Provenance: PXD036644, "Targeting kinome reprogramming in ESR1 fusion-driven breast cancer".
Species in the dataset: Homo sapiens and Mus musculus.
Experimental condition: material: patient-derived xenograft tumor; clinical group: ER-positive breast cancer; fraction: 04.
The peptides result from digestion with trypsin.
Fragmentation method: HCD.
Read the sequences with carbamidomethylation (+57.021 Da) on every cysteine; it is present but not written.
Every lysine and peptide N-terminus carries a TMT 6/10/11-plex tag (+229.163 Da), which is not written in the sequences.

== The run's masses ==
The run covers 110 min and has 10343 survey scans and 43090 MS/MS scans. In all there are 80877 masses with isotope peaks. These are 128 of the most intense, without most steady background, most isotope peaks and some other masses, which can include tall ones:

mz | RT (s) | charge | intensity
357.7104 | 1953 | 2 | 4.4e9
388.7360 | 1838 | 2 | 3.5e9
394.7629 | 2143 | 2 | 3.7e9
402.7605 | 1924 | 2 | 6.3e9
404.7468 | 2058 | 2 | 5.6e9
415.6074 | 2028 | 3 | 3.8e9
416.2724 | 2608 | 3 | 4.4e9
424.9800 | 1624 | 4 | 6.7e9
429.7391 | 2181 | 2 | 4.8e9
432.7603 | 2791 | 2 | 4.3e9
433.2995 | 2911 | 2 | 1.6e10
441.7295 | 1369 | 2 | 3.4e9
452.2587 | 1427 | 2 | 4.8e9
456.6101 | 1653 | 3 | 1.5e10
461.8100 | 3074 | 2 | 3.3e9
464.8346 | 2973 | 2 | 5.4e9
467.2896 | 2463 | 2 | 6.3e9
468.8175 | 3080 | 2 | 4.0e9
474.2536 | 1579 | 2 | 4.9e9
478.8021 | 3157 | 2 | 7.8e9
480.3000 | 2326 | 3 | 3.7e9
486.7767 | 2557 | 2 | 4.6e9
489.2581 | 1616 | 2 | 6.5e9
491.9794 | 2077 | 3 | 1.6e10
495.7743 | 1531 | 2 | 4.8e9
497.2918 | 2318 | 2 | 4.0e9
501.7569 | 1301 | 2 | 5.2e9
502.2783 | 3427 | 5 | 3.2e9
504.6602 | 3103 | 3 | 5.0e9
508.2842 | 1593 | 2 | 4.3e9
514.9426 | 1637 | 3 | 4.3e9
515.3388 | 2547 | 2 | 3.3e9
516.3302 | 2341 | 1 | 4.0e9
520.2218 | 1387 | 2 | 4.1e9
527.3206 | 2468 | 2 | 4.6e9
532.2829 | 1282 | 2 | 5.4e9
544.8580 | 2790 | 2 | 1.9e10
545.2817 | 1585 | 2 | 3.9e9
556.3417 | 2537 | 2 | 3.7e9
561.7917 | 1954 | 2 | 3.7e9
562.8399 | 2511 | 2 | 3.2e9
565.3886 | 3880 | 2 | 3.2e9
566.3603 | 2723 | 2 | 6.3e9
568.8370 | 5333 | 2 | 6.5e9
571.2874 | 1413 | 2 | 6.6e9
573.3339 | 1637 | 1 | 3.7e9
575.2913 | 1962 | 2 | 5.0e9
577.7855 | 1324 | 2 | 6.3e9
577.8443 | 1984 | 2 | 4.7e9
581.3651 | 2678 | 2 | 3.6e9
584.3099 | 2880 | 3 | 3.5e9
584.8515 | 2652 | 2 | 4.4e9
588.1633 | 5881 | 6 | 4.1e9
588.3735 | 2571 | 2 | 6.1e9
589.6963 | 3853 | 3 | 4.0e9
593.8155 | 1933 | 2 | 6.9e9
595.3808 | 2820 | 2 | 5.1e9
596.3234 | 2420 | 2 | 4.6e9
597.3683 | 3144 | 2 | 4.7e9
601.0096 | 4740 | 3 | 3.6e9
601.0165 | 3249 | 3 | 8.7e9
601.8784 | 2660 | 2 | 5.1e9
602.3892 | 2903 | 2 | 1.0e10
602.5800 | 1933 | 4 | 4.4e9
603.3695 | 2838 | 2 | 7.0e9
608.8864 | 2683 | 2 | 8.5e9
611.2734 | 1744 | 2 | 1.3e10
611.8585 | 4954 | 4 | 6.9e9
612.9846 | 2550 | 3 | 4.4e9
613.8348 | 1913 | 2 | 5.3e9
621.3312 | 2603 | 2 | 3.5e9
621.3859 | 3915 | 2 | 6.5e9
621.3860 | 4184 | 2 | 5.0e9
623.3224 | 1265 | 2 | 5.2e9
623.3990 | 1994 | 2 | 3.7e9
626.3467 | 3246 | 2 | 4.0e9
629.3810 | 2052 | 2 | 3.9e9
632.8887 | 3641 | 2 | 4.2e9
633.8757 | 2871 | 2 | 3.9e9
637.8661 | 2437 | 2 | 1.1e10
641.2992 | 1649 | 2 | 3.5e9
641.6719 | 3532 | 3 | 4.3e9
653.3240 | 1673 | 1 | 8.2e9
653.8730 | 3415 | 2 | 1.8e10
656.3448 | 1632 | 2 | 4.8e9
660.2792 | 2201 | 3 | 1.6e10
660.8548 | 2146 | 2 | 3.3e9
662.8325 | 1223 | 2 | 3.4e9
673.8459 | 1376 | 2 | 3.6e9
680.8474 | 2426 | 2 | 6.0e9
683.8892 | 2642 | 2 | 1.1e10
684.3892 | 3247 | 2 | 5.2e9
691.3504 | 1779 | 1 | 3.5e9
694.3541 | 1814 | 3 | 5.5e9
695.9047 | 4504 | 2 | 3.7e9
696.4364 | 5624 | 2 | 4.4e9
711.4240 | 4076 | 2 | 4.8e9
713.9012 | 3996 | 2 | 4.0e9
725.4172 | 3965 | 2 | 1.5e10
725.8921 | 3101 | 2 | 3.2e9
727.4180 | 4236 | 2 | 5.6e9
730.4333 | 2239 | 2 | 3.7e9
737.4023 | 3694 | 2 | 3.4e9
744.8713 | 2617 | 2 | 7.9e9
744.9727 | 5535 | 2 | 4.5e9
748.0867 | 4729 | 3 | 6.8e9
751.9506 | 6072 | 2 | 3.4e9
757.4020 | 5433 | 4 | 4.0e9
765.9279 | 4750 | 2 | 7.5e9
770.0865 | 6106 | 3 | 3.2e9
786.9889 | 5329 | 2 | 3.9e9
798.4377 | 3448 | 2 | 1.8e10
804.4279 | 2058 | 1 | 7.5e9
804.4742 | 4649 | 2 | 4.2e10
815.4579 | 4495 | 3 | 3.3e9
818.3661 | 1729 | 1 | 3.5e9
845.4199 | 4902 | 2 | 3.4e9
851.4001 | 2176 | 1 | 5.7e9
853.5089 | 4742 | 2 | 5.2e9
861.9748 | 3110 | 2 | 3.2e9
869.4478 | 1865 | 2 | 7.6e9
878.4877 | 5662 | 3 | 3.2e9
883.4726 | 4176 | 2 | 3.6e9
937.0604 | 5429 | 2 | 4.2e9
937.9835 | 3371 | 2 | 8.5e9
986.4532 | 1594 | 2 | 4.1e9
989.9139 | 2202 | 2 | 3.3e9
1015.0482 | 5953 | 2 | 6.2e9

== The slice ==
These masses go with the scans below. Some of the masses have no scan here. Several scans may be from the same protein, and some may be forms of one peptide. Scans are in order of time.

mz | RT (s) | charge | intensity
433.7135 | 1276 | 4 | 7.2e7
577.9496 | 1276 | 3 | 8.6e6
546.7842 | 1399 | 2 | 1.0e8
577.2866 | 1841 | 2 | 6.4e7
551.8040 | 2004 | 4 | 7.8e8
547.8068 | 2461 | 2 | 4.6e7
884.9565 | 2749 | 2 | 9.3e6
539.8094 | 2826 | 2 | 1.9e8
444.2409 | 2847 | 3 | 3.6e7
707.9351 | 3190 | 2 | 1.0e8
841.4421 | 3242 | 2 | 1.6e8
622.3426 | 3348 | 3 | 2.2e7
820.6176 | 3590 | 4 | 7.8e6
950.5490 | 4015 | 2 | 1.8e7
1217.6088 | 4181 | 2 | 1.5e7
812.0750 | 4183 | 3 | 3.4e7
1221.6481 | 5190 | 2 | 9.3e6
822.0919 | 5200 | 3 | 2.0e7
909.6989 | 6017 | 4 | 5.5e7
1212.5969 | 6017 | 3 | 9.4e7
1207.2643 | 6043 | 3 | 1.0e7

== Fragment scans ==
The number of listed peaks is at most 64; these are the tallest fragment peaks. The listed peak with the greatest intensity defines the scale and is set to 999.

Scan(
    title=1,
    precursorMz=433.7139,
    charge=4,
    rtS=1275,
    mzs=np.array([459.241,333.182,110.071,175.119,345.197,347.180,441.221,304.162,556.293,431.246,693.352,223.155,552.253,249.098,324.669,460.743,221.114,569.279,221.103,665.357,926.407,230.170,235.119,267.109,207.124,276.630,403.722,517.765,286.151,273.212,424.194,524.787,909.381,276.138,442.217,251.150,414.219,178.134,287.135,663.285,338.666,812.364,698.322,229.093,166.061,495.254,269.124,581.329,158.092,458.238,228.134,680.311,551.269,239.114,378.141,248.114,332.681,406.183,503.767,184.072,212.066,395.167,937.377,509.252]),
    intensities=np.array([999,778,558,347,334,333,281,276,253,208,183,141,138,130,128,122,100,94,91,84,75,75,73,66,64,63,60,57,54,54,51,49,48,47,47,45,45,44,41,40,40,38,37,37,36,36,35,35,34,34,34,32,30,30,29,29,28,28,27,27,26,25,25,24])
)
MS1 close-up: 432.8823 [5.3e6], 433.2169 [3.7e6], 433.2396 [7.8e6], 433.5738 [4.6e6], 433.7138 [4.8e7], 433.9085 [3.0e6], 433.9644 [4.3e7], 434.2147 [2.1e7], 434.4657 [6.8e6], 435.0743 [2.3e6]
Match: DNPHINNEQHER
Probability: 99%
Peak assignments: 459.241 = b2; 110.071 = imm H; 175.119 = y1; 345.197 = b1; 347.180 = b4^2; 441.221 = y3; 304.162 = y2; 556.293 = b3; 431.246 = a2; 693.352 = b4; 223.155 = int. HI-28; 552.253 = y4-17; 249.098 = int. HE-18; 460.743 = b6^2; 221.114 = y3^2; 569.279 = y4; 665.357 = a4; 926.407 = y7; 230.170 = whole tag; 235.119 = int. PH; 267.109 = int. HE; 207.124 = int. PH-28; 276.630 = y4-17^2; 403.722 = b5^2; 517.765 = b7^2; 286.151 = y2-18; 424.194 = y3-17; 909.381 = y7-17; 276.138 = y4-18^2; 442.217 = b2-17; 251.150 = int. HI; 287.135 = y2-17; 338.666 = b4-17^2; 812.364 = y6; 698.322 = y5; 229.093 = int. NN; 158.092 = y1-17; 228.134 = int. IN; 680.311 = y5-18; 551.269 = y4-18; 239.114 = int. HE-28; 395.167 = int. EQH; 509.252 = b7-17^2

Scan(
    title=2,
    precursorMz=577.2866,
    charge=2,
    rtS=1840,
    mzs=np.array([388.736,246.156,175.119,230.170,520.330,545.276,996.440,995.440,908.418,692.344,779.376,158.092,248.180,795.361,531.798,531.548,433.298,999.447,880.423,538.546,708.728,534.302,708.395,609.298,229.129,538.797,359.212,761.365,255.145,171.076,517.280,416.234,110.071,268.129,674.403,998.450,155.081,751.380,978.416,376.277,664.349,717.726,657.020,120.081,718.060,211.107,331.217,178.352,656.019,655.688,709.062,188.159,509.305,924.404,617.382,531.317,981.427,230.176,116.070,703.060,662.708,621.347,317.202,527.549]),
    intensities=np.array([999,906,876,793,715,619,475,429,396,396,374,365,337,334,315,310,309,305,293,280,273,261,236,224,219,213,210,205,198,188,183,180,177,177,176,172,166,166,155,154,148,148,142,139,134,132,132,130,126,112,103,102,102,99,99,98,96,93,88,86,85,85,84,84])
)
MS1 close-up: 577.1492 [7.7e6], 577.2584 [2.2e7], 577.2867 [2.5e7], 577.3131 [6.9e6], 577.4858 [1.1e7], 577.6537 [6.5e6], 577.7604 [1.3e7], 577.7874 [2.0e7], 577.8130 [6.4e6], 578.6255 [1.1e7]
Match: EGEFSEAR
Probability: 99%
Peak assignments: 246.156 = y2; 175.119 = y1; 230.170 = whole tag; 545.276 = b3; 908.418 = b6; 692.344 = b4; 779.376 = b5; 158.092 = y1-17; 795.361 = y7; 880.423 = a6; 609.298 = y5; 229.129 = y2-17; 359.212 = b1; 761.365 = b5-18; 517.280 = a3; 416.234 = b2; 751.380 = a5; 664.349 = a4; 120.081 = imm F; 331.217 = a1

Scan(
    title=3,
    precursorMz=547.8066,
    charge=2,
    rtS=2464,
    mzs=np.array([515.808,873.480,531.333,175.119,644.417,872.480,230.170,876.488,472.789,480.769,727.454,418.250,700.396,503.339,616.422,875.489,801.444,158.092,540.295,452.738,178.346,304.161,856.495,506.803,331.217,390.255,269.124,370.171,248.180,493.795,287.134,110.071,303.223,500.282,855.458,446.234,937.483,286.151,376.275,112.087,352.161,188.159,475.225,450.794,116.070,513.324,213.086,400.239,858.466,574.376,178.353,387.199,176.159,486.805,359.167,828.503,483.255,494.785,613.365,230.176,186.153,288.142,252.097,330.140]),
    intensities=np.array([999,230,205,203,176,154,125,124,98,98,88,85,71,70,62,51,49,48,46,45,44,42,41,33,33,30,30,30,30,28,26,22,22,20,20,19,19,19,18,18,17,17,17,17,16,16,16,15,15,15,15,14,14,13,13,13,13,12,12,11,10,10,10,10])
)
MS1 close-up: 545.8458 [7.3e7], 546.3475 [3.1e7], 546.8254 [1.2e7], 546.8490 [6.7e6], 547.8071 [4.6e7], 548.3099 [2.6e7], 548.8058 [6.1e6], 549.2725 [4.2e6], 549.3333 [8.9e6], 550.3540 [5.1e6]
Match: TSLLM(ox)ER
Probability: 99%
Peak assignments: 515.808 = parent-64^2; 531.333 = b3; 175.119 = y1; 644.417 = b4; 230.170 = whole tag; 727.454 = b5-64; 418.250 = b2; 700.396 = y6-64; 503.339 = a3; 616.422 = a4; 158.092 = y1-17; 304.161 = y2; 856.495 = b6-64; 331.217 = b1; 390.255 = a2; 287.134 = y2-17; 303.223 = a1; 500.282 = y4-64; 286.151 = y2-18; 112.087 = imm R-17; 513.324 = b3-18; 400.239 = b2-18; 387.199 = y3-64; 613.365 = y5-64

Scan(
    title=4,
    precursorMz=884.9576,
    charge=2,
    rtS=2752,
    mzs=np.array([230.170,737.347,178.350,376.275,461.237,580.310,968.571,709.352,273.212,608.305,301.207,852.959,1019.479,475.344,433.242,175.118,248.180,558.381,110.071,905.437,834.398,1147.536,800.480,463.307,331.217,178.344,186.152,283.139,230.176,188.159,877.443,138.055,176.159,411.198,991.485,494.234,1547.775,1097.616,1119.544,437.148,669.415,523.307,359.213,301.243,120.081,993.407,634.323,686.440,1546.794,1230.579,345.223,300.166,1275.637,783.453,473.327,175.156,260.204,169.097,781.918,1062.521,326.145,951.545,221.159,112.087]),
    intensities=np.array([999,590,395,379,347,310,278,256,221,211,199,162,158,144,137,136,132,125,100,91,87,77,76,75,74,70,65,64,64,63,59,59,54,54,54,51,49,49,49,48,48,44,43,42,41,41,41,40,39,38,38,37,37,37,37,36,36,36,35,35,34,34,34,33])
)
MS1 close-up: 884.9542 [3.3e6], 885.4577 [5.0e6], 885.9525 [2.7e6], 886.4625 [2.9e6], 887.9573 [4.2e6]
Match: ACFEPANQM(ox)VK
Probability: 99%
Peak assignments: 230.170 = whole tag; 737.347 = b4; 376.275 = y1; 461.237 = b2; 580.310 = a3; 968.571 = y7-64; 709.352 = a4; 273.212 = a1; 608.305 = b3; 301.207 = b1; 852.959 = parent-64^2; 1019.479 = b7; 475.344 = y2; 433.242 = a2; 558.381 = y3-64; 905.437 = b6; 834.398 = b5; 1147.536 = b8; 800.480 = y5-64; 283.139 = int. PAN; 877.443 = a6; 411.198 = int. PANQ; 991.485 = a7; 1097.616 = y8-64; 1119.544 = a8; 437.148 = int. CFE; 120.081 = imm F; 686.440 = y4-64; 1230.579 = b9-64

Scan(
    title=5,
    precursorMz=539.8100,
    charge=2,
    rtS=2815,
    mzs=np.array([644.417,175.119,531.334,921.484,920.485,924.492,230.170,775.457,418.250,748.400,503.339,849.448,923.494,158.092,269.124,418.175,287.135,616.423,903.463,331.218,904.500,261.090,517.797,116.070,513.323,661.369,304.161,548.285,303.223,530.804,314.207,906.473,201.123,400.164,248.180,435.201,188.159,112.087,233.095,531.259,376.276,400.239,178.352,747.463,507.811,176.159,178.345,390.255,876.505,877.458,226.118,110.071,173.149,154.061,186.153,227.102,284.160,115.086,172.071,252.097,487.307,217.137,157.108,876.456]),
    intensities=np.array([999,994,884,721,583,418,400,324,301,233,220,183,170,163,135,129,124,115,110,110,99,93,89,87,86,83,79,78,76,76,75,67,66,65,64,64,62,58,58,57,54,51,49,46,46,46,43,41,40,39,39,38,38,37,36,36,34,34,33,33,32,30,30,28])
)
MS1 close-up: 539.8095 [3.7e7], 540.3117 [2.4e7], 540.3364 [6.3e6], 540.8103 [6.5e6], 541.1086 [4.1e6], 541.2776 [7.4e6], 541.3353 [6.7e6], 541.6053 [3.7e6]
Relative to scan 3, this peptide measures about 15.99 Da lighter. Shared peaks include scan 3's b1, b2, b3, b4, y1 and y2.
Match: TSLLMER
Probability: 99%
Peak assignments: 644.417 = b4; 175.119 = y1; 531.334 = b3; 230.170 = whole tag; 775.457 = b5; 418.250 = b2; 748.400 = y6; 503.339 = a3; 158.092 = y1-17; 418.175 = y3-17; 287.135 = y2-17; 616.423 = a4; 331.218 = b1; 904.500 = b6; 261.090 = int. ME; 513.323 = b3-18; 661.369 = y5; 304.161 = y2; 548.285 = y4; 303.223 = a1; 530.804 = parent-18^2; 314.207 = int. SLL; 201.123 = int. SL; 435.201 = y3; 112.087 = imm R-17; 233.095 = int. ME-28; 531.259 = y4-17; 400.239 = b2-18; 747.463 = a5; 390.255 = a2; 876.505 = a6; 157.108 = y1-18

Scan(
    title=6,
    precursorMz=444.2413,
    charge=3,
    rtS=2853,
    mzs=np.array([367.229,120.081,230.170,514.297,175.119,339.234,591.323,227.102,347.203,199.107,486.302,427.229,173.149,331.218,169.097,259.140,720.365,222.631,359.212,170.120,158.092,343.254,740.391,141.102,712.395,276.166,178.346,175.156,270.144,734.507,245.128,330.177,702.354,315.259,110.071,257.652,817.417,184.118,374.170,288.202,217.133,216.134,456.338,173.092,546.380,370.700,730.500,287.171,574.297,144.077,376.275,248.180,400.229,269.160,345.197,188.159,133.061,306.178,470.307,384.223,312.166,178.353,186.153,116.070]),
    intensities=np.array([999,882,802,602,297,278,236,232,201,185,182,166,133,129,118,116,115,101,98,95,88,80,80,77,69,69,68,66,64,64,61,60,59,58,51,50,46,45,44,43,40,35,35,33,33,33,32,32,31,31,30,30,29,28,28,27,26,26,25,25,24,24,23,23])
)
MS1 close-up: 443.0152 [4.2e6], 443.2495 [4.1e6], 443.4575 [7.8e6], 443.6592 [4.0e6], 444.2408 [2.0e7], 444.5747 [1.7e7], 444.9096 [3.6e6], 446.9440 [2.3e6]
Match: HFPEFPATR
Probability: 99%
Peak assignments: 367.229 = b1; 120.081 = imm F; 230.170 = whole tag; 514.297 = b2; 175.119 = y1; 339.234 = a1; 591.323 = y5; 227.102 = int. PE; 347.203 = y3; 199.107 = int. PE-28; 486.302 = a2; 427.229 = y4-17; 169.097 = int. PA; 259.140 = y2-17; 720.365 = y6; 222.631 = y4^2; 158.092 = y1-17; 740.391 = b4; 141.102 = int. PA-28; 712.395 = a4; 276.166 = y2; 270.144 = int. PAT; 245.128 = int. FP; 330.177 = y3-17; 702.354 = y6-18; 110.071 = imm H; 257.652 = b2^2; 817.417 = y7; 184.118 = b1^2; 374.170 = int. FPE; 217.133 = int. FP-28; 173.092 = int. AT; 370.700 = b4^2; 574.297 = y5-17; 306.178 = b3^2

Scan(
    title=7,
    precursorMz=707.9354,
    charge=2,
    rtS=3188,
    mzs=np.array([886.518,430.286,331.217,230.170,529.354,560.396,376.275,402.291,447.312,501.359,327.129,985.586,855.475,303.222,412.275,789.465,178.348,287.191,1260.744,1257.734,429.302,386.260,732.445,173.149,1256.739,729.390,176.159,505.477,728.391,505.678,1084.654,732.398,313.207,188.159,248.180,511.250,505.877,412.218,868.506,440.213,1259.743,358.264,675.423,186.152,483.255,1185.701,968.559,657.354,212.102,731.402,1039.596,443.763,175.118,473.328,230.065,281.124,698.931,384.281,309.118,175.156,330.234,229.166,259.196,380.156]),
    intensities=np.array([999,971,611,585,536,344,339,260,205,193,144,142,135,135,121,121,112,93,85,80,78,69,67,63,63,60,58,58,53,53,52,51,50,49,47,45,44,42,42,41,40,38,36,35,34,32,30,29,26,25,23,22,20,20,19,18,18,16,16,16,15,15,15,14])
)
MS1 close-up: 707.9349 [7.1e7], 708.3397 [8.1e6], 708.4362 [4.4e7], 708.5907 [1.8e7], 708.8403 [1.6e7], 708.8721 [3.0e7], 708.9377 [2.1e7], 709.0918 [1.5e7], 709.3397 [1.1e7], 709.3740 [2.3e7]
Match: TVVPGGDLAK
Probability: 99%
Peak assignments: 886.518 = y7; 430.286 = b2; 331.217 = b1; 230.170 = whole tag; 529.354 = b3; 560.396 = y3; 376.275 = y1; 402.291 = a2; 447.312 = y2; 501.359 = a3; 327.129 = int. PGGD; 985.586 = y8; 855.475 = b7; 303.222 = a1; 412.275 = b2-18; 789.465 = y6; 429.302 = y2-18; 732.445 = y5; 1084.654 = y9; 511.250 = int. PGGDLA; 868.506 = y7-18; 440.213 = int. PGGDL; 358.264 = y1-18; 675.423 = y4; 968.559 = b8; 212.102 = int. PGG; 1039.596 = b9; 443.763 = y7^2; 698.931 = parent-18^2

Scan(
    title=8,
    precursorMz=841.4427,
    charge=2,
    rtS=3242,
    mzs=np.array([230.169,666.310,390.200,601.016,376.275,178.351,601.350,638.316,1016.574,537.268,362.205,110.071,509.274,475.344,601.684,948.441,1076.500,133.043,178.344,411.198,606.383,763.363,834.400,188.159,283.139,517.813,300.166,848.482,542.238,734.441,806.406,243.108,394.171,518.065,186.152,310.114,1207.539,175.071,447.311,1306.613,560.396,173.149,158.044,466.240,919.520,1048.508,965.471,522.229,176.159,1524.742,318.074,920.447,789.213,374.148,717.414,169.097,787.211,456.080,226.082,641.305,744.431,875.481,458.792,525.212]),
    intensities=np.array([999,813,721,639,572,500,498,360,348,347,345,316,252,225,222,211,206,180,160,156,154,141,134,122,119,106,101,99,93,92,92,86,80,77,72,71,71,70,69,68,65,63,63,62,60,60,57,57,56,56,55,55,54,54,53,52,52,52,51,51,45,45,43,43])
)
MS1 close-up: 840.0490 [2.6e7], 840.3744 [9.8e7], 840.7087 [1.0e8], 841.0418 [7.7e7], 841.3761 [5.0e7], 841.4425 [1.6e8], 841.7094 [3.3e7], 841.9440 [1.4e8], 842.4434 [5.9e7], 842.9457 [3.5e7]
Match: CFEPANQMVK
Probability: 99%
Peak assignments: 230.169 = whole tag; 666.310 = b3; 390.200 = b1; 376.275 = y1; 638.316 = a3; 1016.574 = y7; 537.268 = b2; 362.205 = a1; 509.274 = a2; 475.344 = y2; 948.441 = b6; 1076.500 = b7; 133.043 = imm C(cam); 411.198 = int. PANQ; 606.383 = y3; 763.363 = b4; 834.400 = b5; 283.139 = int. PAN; 848.482 = y5; 542.238 = int. PANQM; 734.441 = y4; 806.406 = a5; 243.108 = int. NQ; 1207.539 = b8; 1306.613 = b9; 919.520 = y6; 1048.508 = a7; 920.447 = a6; 374.148 = int. NQM; 717.414 = y4-17; 169.097 = int. PA; 641.305 = int. PANQMV

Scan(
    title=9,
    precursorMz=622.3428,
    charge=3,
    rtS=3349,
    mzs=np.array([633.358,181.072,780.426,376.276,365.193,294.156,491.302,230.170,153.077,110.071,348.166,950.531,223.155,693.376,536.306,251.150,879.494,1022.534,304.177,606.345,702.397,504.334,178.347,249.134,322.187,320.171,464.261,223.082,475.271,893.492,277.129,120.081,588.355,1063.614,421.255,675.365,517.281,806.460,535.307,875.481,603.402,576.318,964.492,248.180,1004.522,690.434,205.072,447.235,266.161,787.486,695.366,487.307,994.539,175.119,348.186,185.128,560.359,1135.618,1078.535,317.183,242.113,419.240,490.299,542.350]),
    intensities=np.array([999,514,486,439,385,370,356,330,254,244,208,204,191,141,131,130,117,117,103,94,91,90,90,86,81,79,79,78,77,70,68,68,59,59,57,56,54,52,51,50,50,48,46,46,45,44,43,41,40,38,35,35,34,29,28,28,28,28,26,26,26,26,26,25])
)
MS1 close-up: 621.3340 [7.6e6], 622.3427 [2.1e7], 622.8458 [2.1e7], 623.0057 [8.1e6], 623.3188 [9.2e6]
Match: STGINFDNPSVQK
Probability: 90%
Peak assignments: 376.276 = y1; 230.170 = whole tag; 702.397 = b5; 504.334 = y2; 475.271 = b3; 120.081 = imm F; 588.355 = b4; 603.402 = y3; 964.492 = b7; 690.434 = y4; 787.486 = y5; 487.307 = y2-17; 560.359 = a4; 1078.535 = b8

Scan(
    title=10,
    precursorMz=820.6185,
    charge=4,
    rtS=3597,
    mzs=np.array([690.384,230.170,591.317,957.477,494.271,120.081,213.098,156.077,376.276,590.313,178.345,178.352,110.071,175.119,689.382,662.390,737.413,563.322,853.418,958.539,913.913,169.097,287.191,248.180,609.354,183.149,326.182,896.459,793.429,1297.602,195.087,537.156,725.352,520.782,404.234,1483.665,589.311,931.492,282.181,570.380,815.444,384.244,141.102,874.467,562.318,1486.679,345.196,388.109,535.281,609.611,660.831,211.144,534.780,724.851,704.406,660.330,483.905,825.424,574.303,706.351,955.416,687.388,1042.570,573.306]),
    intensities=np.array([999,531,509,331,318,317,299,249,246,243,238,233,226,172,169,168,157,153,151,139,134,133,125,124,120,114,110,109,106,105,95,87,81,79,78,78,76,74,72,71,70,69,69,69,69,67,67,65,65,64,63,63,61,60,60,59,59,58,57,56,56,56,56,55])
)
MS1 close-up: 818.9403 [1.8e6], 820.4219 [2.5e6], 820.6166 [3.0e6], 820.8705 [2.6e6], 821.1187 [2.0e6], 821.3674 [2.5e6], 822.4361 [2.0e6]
Match: GPPQQHGHHNEFDDEFEDDDPLPAIGH
Probability: 95%
Peak assignments: 230.170 = whole tag; 494.271 = y5; 120.081 = imm F; 213.098 = y2; 156.077 = y1; 110.071 = imm H; 737.413 = b5; 287.191 = b1; 609.354 = b4; 326.182 = y3; 195.087 = y2-18; 725.352 = b11^2 iso1; 931.492 = b7; 282.181 = int. LPA; 384.244 = b2; 874.467 = b6; 535.281 = b8^2 iso1; 660.831 = b10^2 iso1; 534.780 = b8^2; 724.851 = b11^2; 704.406 = y7; 660.330 = b10^2

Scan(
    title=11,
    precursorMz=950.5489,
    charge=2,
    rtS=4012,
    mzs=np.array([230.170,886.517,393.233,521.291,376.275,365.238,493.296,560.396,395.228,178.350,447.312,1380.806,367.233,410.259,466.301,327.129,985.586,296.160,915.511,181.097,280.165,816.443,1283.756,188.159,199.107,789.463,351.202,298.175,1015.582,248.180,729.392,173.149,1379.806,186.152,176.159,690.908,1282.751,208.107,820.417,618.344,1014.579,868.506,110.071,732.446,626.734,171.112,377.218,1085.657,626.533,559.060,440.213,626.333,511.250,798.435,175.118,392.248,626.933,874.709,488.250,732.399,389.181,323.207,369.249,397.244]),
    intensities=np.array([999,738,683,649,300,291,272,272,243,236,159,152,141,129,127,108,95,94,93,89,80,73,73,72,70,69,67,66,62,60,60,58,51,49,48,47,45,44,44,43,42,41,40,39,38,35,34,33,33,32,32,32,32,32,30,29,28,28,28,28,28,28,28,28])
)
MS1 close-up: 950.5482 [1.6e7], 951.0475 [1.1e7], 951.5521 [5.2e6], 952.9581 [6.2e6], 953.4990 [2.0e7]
Relative to scan 7, this peptide measures about 485.23 Da heavier. Shared peaks include that scan's y1, y2, y3, y5, y6, y7 and y8. Shifted by that mass: that scan's b1 to 816.443 (b5 here), b2 to 915.511 (b6 here), b3 to 1014.579 (b7 here).
Match: YQPPTVVPGGDLAK
Probability: 99%
Peak assignments: 230.170 = whole tag; 886.517 = y7; 393.233 = b1; 521.291 = b2; 376.275 = y1; 365.238 = a1; 493.296 = y8^2; 560.396 = y3; 395.228 = int. PPTV; 447.312 = y2; 327.129 = int. PGGD; 985.586 = y8; 296.160 = int. PPT; 915.511 = b6; 181.097 = int. PT-18; 280.165 = int. PTV-18; 816.443 = b5; 199.107 = int. PT; 789.463 = y6; 298.175 = int. PTV; 1379.806 = y12; 1282.751 = y11; 618.344 = b3; 1014.579 = b7; 868.506 = y7-18; 732.446 = y5; 171.112 = int. PT-28; 440.213 = int. PGGDL; 511.250 = int. PGGDLA; 798.435 = b5-18; 397.244 = int. PTVV

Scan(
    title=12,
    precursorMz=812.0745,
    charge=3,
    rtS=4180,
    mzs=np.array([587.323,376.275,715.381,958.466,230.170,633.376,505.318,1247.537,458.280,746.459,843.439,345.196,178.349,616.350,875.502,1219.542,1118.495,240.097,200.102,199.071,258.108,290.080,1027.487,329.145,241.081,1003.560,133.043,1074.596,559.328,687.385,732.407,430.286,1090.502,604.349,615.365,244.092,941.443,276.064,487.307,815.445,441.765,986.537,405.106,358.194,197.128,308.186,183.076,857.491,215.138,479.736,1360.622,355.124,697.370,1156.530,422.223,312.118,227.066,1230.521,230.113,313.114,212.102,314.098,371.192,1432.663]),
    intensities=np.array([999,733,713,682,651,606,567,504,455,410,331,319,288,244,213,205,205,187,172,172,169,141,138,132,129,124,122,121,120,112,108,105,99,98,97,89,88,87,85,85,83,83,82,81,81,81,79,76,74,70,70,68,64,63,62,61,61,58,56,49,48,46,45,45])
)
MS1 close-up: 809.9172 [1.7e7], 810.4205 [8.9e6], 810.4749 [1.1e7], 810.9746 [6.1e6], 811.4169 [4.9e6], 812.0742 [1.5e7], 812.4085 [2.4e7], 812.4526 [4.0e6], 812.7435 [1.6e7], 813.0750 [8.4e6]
Match: DLEQQDCEIAQEIQEK
Probability: 99%
Peak assignments: 587.323 = b3; 376.275 = y1; 715.381 = b4; 958.466 = b6; 230.170 = whole tag; 633.376 = y3; 505.318 = y2; 1247.537 = b8; 458.280 = b2; 746.459 = y4; 843.439 = b5; 345.196 = b1; 616.350 = y3-17; 875.502 = y5; 1219.542 = a8; 1118.495 = b7; 240.097 = int. EQ-18; 200.102 = int. AQ; 258.108 = int. EQ; 290.080 = int. CE; 329.145 = int. AQE; 1003.560 = y6; 133.043 = imm C(cam); 1074.596 = y7; 559.328 = a3; 687.385 = a4; 430.286 = a2; 1090.502 = a7; 615.365 = y3-18; 244.092 = int. QD; 941.443 = b6-17; 276.064 = int. DC; 487.307 = y2-18; 815.445 = a5; 986.537 = y6-17; 405.106 = int. DCE; 308.186 = y3-18^2; 857.491 = y5-18; 1360.622 = b9; 697.370 = b4-18; 1230.521 = b8-17; 230.113 = int. EQ-28; 371.192 = int. LEQ

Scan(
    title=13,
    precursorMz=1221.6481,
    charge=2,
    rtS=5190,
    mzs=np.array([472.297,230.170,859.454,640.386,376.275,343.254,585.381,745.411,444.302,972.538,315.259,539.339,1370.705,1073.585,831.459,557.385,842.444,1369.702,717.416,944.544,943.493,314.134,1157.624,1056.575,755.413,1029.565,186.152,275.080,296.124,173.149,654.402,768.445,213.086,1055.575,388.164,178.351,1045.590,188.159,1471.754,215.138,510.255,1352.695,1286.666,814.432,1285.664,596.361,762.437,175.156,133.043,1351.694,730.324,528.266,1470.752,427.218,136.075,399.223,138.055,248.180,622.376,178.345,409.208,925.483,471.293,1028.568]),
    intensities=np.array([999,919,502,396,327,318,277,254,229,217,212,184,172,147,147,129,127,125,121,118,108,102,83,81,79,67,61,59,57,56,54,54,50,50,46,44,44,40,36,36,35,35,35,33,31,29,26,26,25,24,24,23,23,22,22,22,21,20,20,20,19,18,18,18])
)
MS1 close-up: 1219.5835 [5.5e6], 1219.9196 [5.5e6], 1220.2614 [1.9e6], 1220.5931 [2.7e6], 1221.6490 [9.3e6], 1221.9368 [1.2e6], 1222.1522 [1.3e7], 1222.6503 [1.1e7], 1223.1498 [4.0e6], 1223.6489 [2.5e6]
Match: LEICNLTPDTLTSDTYK
Probability: 99%
Peak assignments: 472.297 = b2; 230.170 = whole tag; 859.454 = b5; 640.386 = y3; 376.275 = y1; 343.254 = b1; 585.381 = b3; 745.411 = b4; 444.302 = a2; 972.538 = b6; 315.259 = a1; 539.339 = y2; 1370.705 = y10 iso1; 1073.585 = b7; 831.459 = a5; 557.385 = a3; 842.444 = y5; 1369.702 = y10; 717.416 = a4; 944.544 = a6; 943.493 = y6; 314.134 = int. TPD; 1157.624 = y8; 1056.575 = y7; 755.413 = y4; 275.080 = int. CN; 296.124 = int. TPD-18; 213.086 = int. PD; 1055.575 = b7-18; 388.164 = int. ICN; 1045.590 = a7; 1471.754 = y11 iso1; 215.138 = int. LT; 1352.695 = y10-18 iso1; 1286.666 = b9 iso1; 1285.664 = b9; 133.043 = imm C(cam); 1351.694 = y10-18; 528.266 = int. PDTLT; 1470.752 = y11; 427.218 = int. LTPD; 136.075 = imm Y; 622.376 = y3-18; 925.483 = y6-18

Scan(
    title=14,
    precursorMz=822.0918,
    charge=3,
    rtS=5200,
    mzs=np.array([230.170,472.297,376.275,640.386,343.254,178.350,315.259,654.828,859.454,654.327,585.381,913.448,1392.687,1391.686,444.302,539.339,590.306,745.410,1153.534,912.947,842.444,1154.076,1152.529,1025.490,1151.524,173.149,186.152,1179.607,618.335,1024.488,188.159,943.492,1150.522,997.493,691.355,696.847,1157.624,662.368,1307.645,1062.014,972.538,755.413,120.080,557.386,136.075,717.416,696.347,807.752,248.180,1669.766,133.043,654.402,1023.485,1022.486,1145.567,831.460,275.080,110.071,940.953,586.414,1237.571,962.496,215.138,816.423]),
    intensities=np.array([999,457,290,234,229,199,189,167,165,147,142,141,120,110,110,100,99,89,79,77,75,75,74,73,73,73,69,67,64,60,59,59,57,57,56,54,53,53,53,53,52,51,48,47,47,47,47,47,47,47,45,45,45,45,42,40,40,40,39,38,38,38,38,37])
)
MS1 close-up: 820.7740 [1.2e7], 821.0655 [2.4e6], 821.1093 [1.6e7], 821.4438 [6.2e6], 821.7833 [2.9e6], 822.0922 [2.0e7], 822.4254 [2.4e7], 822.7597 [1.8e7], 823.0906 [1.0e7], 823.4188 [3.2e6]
Compared with scan 13, the neutral mass is about 21.97 Da heavier. Recurring here: that scan's b6, y1, y2, y3, y4, y5, y6 and y8. Moved by the same mass: that scan's b9 to 1307.645, y10 to 1391.686.
Match: LEICNLTPDTLTSDTYK with a sodium ion in place of a proton (+21.982 Da); the site is not settled
Probability: 90%
Peak assignments: 230.170 = whole tag; 472.297 = b2; 376.275 = y1; 640.386 = y3; 343.254 = b1; 315.259 = a1; 859.454 = b5; 585.381 = b3; 1392.687 = y10 iso1; 1391.686 = y10; 444.302 = a2; 539.339 = y2; 745.410 = b4; 842.444 = y5; 943.492 = y6; 696.847 = y10^2 iso1; 1157.624 = y8; 1307.645 = b9; 972.538 = b6; 755.413 = y4; 557.386 = a3; 136.075 = imm Y; 717.416 = a4; 696.347 = y10^2; 133.043 = imm C(cam); 831.460 = a5; 275.080 = int. CN; 215.138 = int. LT; 816.423 = parent-17^3

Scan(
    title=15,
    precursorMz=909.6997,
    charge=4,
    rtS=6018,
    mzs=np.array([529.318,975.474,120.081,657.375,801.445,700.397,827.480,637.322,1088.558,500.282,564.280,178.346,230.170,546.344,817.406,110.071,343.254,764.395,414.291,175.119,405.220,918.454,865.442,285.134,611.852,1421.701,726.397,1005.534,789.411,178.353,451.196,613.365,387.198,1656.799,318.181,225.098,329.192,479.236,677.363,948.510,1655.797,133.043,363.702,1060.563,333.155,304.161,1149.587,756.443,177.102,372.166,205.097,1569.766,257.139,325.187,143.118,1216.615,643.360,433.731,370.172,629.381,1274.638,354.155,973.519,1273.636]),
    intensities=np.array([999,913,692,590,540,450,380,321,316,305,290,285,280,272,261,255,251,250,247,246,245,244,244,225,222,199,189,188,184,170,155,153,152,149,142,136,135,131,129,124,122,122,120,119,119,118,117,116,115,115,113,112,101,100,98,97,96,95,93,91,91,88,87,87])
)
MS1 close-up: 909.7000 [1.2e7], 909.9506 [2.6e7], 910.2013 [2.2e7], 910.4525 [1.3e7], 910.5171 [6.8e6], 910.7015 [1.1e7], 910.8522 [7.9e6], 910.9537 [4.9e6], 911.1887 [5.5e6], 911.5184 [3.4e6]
Match: LADQCTGLQGFLVFHSFGGGTGSGFTSLLM(ox)ER
Probability: 99%
Peak assignments: 529.318 = b3; 975.474 = b7; 120.081 = imm F; 657.375 = b4; 801.445 = y7-64; 700.397 = y6-64; 1088.558 = b8; 500.282 = y4-64; 564.280 = y4; 230.170 = whole tag; 817.406 = b5; 110.071 = imm H; 343.254 = b1; 764.395 = y6; 414.291 = b2; 175.119 = y1; 918.454 = b6; 865.442 = y7; 285.134 = int. FH; 1421.701 = y15-64; 1005.534 = y9-64; 789.411 = a5; 451.196 = y3; 613.365 = y5-64; 387.198 = y3-64; 1656.799 = y17-64 iso1; 318.181 = int. GFL; 225.098 = int. HS; 677.363 = y5; 948.510 = y8-64; 1655.797 = y17-64; 133.043 = imm C(cam); 1060.563 = a8; 333.155 = int. QGF; 304.161 = y2; 1149.587 = y11-64; 177.102 = int. GF-28; 372.166 = int. FHS; 205.097 = int. GF; 257.139 = int. FH-28; 1216.615 = b9; 629.381 = a4; 1274.638 = b10 iso1; 354.155 = int. FHS-18; 1273.636 = b10

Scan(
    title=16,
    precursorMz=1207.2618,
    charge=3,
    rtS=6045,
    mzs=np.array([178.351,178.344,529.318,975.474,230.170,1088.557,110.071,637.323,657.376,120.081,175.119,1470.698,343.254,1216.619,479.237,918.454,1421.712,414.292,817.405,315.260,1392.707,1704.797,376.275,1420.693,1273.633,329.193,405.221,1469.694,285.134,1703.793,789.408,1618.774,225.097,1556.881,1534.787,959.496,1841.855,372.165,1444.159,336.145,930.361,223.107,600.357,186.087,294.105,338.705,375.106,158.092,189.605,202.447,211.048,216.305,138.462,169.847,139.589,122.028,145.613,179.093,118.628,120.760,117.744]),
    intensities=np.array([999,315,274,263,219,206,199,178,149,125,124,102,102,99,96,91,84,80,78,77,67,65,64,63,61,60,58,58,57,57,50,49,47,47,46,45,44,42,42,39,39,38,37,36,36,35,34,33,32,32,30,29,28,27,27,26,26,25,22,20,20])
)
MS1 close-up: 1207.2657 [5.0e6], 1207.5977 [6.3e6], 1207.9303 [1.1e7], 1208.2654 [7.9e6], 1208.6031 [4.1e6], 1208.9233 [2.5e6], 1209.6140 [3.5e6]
Compared with scan 15, this peptide measures about 16.01 Da lighter. Shared peaks include that scan's b4, b5, b6, b7, b8, b9, b10 and y1.
Match: LADQCTGLQGFLVFHSFGGGTGSGFTSLLMER
Probability: 90%
Peak assignments: 529.318 = b3; 975.474 = b7; 230.170 = whole tag; 1088.557 = b8; 110.071 = imm H; 657.376 = b4; 120.081 = imm F; 175.119 = y1; 1470.698 = y15 iso1; 343.254 = b1; 1216.619 = b9; 918.454 = b6; 414.292 = b2; 817.405 = b5; 315.260 = a1; 1392.707 = a11; 1704.797 = y17 iso1; 1420.693 = b11; 1273.633 = b10; 1469.694 = y15; 1703.793 = y17; 789.408 = a5; 372.165 = int. FHS; 158.092 = y1-17

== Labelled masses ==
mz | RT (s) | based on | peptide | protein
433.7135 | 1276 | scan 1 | DNPHINNEQHER | CCDC50
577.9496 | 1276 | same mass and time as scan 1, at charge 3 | DNPHINNEQHER | CCDC50
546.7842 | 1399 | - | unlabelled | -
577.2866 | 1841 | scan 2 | EGEFSEAR | Tuba1c (or a close relative)
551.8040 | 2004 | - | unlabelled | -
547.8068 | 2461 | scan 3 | TSLLM(ox)ER | Tuba1c (or a close relative)
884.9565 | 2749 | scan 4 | ACFEPANQM(ox)VK | Tuba1c (or a close relative)
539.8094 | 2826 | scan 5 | TSLLMER | Tuba1c (or a close relative)
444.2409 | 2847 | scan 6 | HFPEFPATR | CCDC50 (or a close relative)
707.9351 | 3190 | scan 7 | TVVPGGDLAK | Tuba1c (or a close relative)
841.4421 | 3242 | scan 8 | CFEPANQMVK | Tuba1c (or a close relative)
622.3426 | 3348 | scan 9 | STGINFDNPSVQK | NCOA5
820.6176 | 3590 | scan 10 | GPPQQHGHHNEFDDEFEDDDPLPAIGH | FNBP1L
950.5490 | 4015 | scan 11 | YQPPTVVPGGDLAK | Tuba1c (or a close relative)
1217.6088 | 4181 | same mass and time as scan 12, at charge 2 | DLEQQDCEIAQEIQEK | CCDC50 (or a close relative)
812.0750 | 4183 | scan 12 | DLEQQDCEIAQEIQEK | CCDC50 (or a close relative)
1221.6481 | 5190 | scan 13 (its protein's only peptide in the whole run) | LEICNLTPDTLTSDTYK | CAPN2 (rests on one peptide)
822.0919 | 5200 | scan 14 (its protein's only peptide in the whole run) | LEICNLTPDTLTSDTYK, carrying a sodium ion in place of a proton (+21.982 Da) at an undetermined site | CAPN2 (rests on one peptide)
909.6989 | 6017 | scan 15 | LADQCTGLQGFLVFHSFGGGTGSGFTSLLM(ox)ER | Tuba1c (or a close relative)
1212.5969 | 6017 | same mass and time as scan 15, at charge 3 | LADQCTGLQGFLVFHSFGGGTGSGFTSLLM(ox)ER | Tuba1c (or a close relative)
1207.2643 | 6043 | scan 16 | LADQCTGLQGFLVFHSFGGGTGSGFTSLLMER | Tuba1c (or a close relative)

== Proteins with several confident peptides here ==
- Scans 1, 6 and 12: 3 peptides of Isoform 2 of Coiled-coil domain-containing protein 50 (CCDC50, Q8IVM0-2, Homo sapiens). These scans cover residues 79-94, 130-138 and 214-225 of its 482 residues. 2 of the peptides could also come from a close relative.
- Scans 2, 3, 4, 5, 7, 8, 11, 15 and 16: 7 peptides of Tubulin alpha-1C chain (Tuba1c, P68373, Mus musculus). These scans cover residues 125-156, 294-304, 357-370 and 415-422 of its 449 residues. Each could also come from a close relative.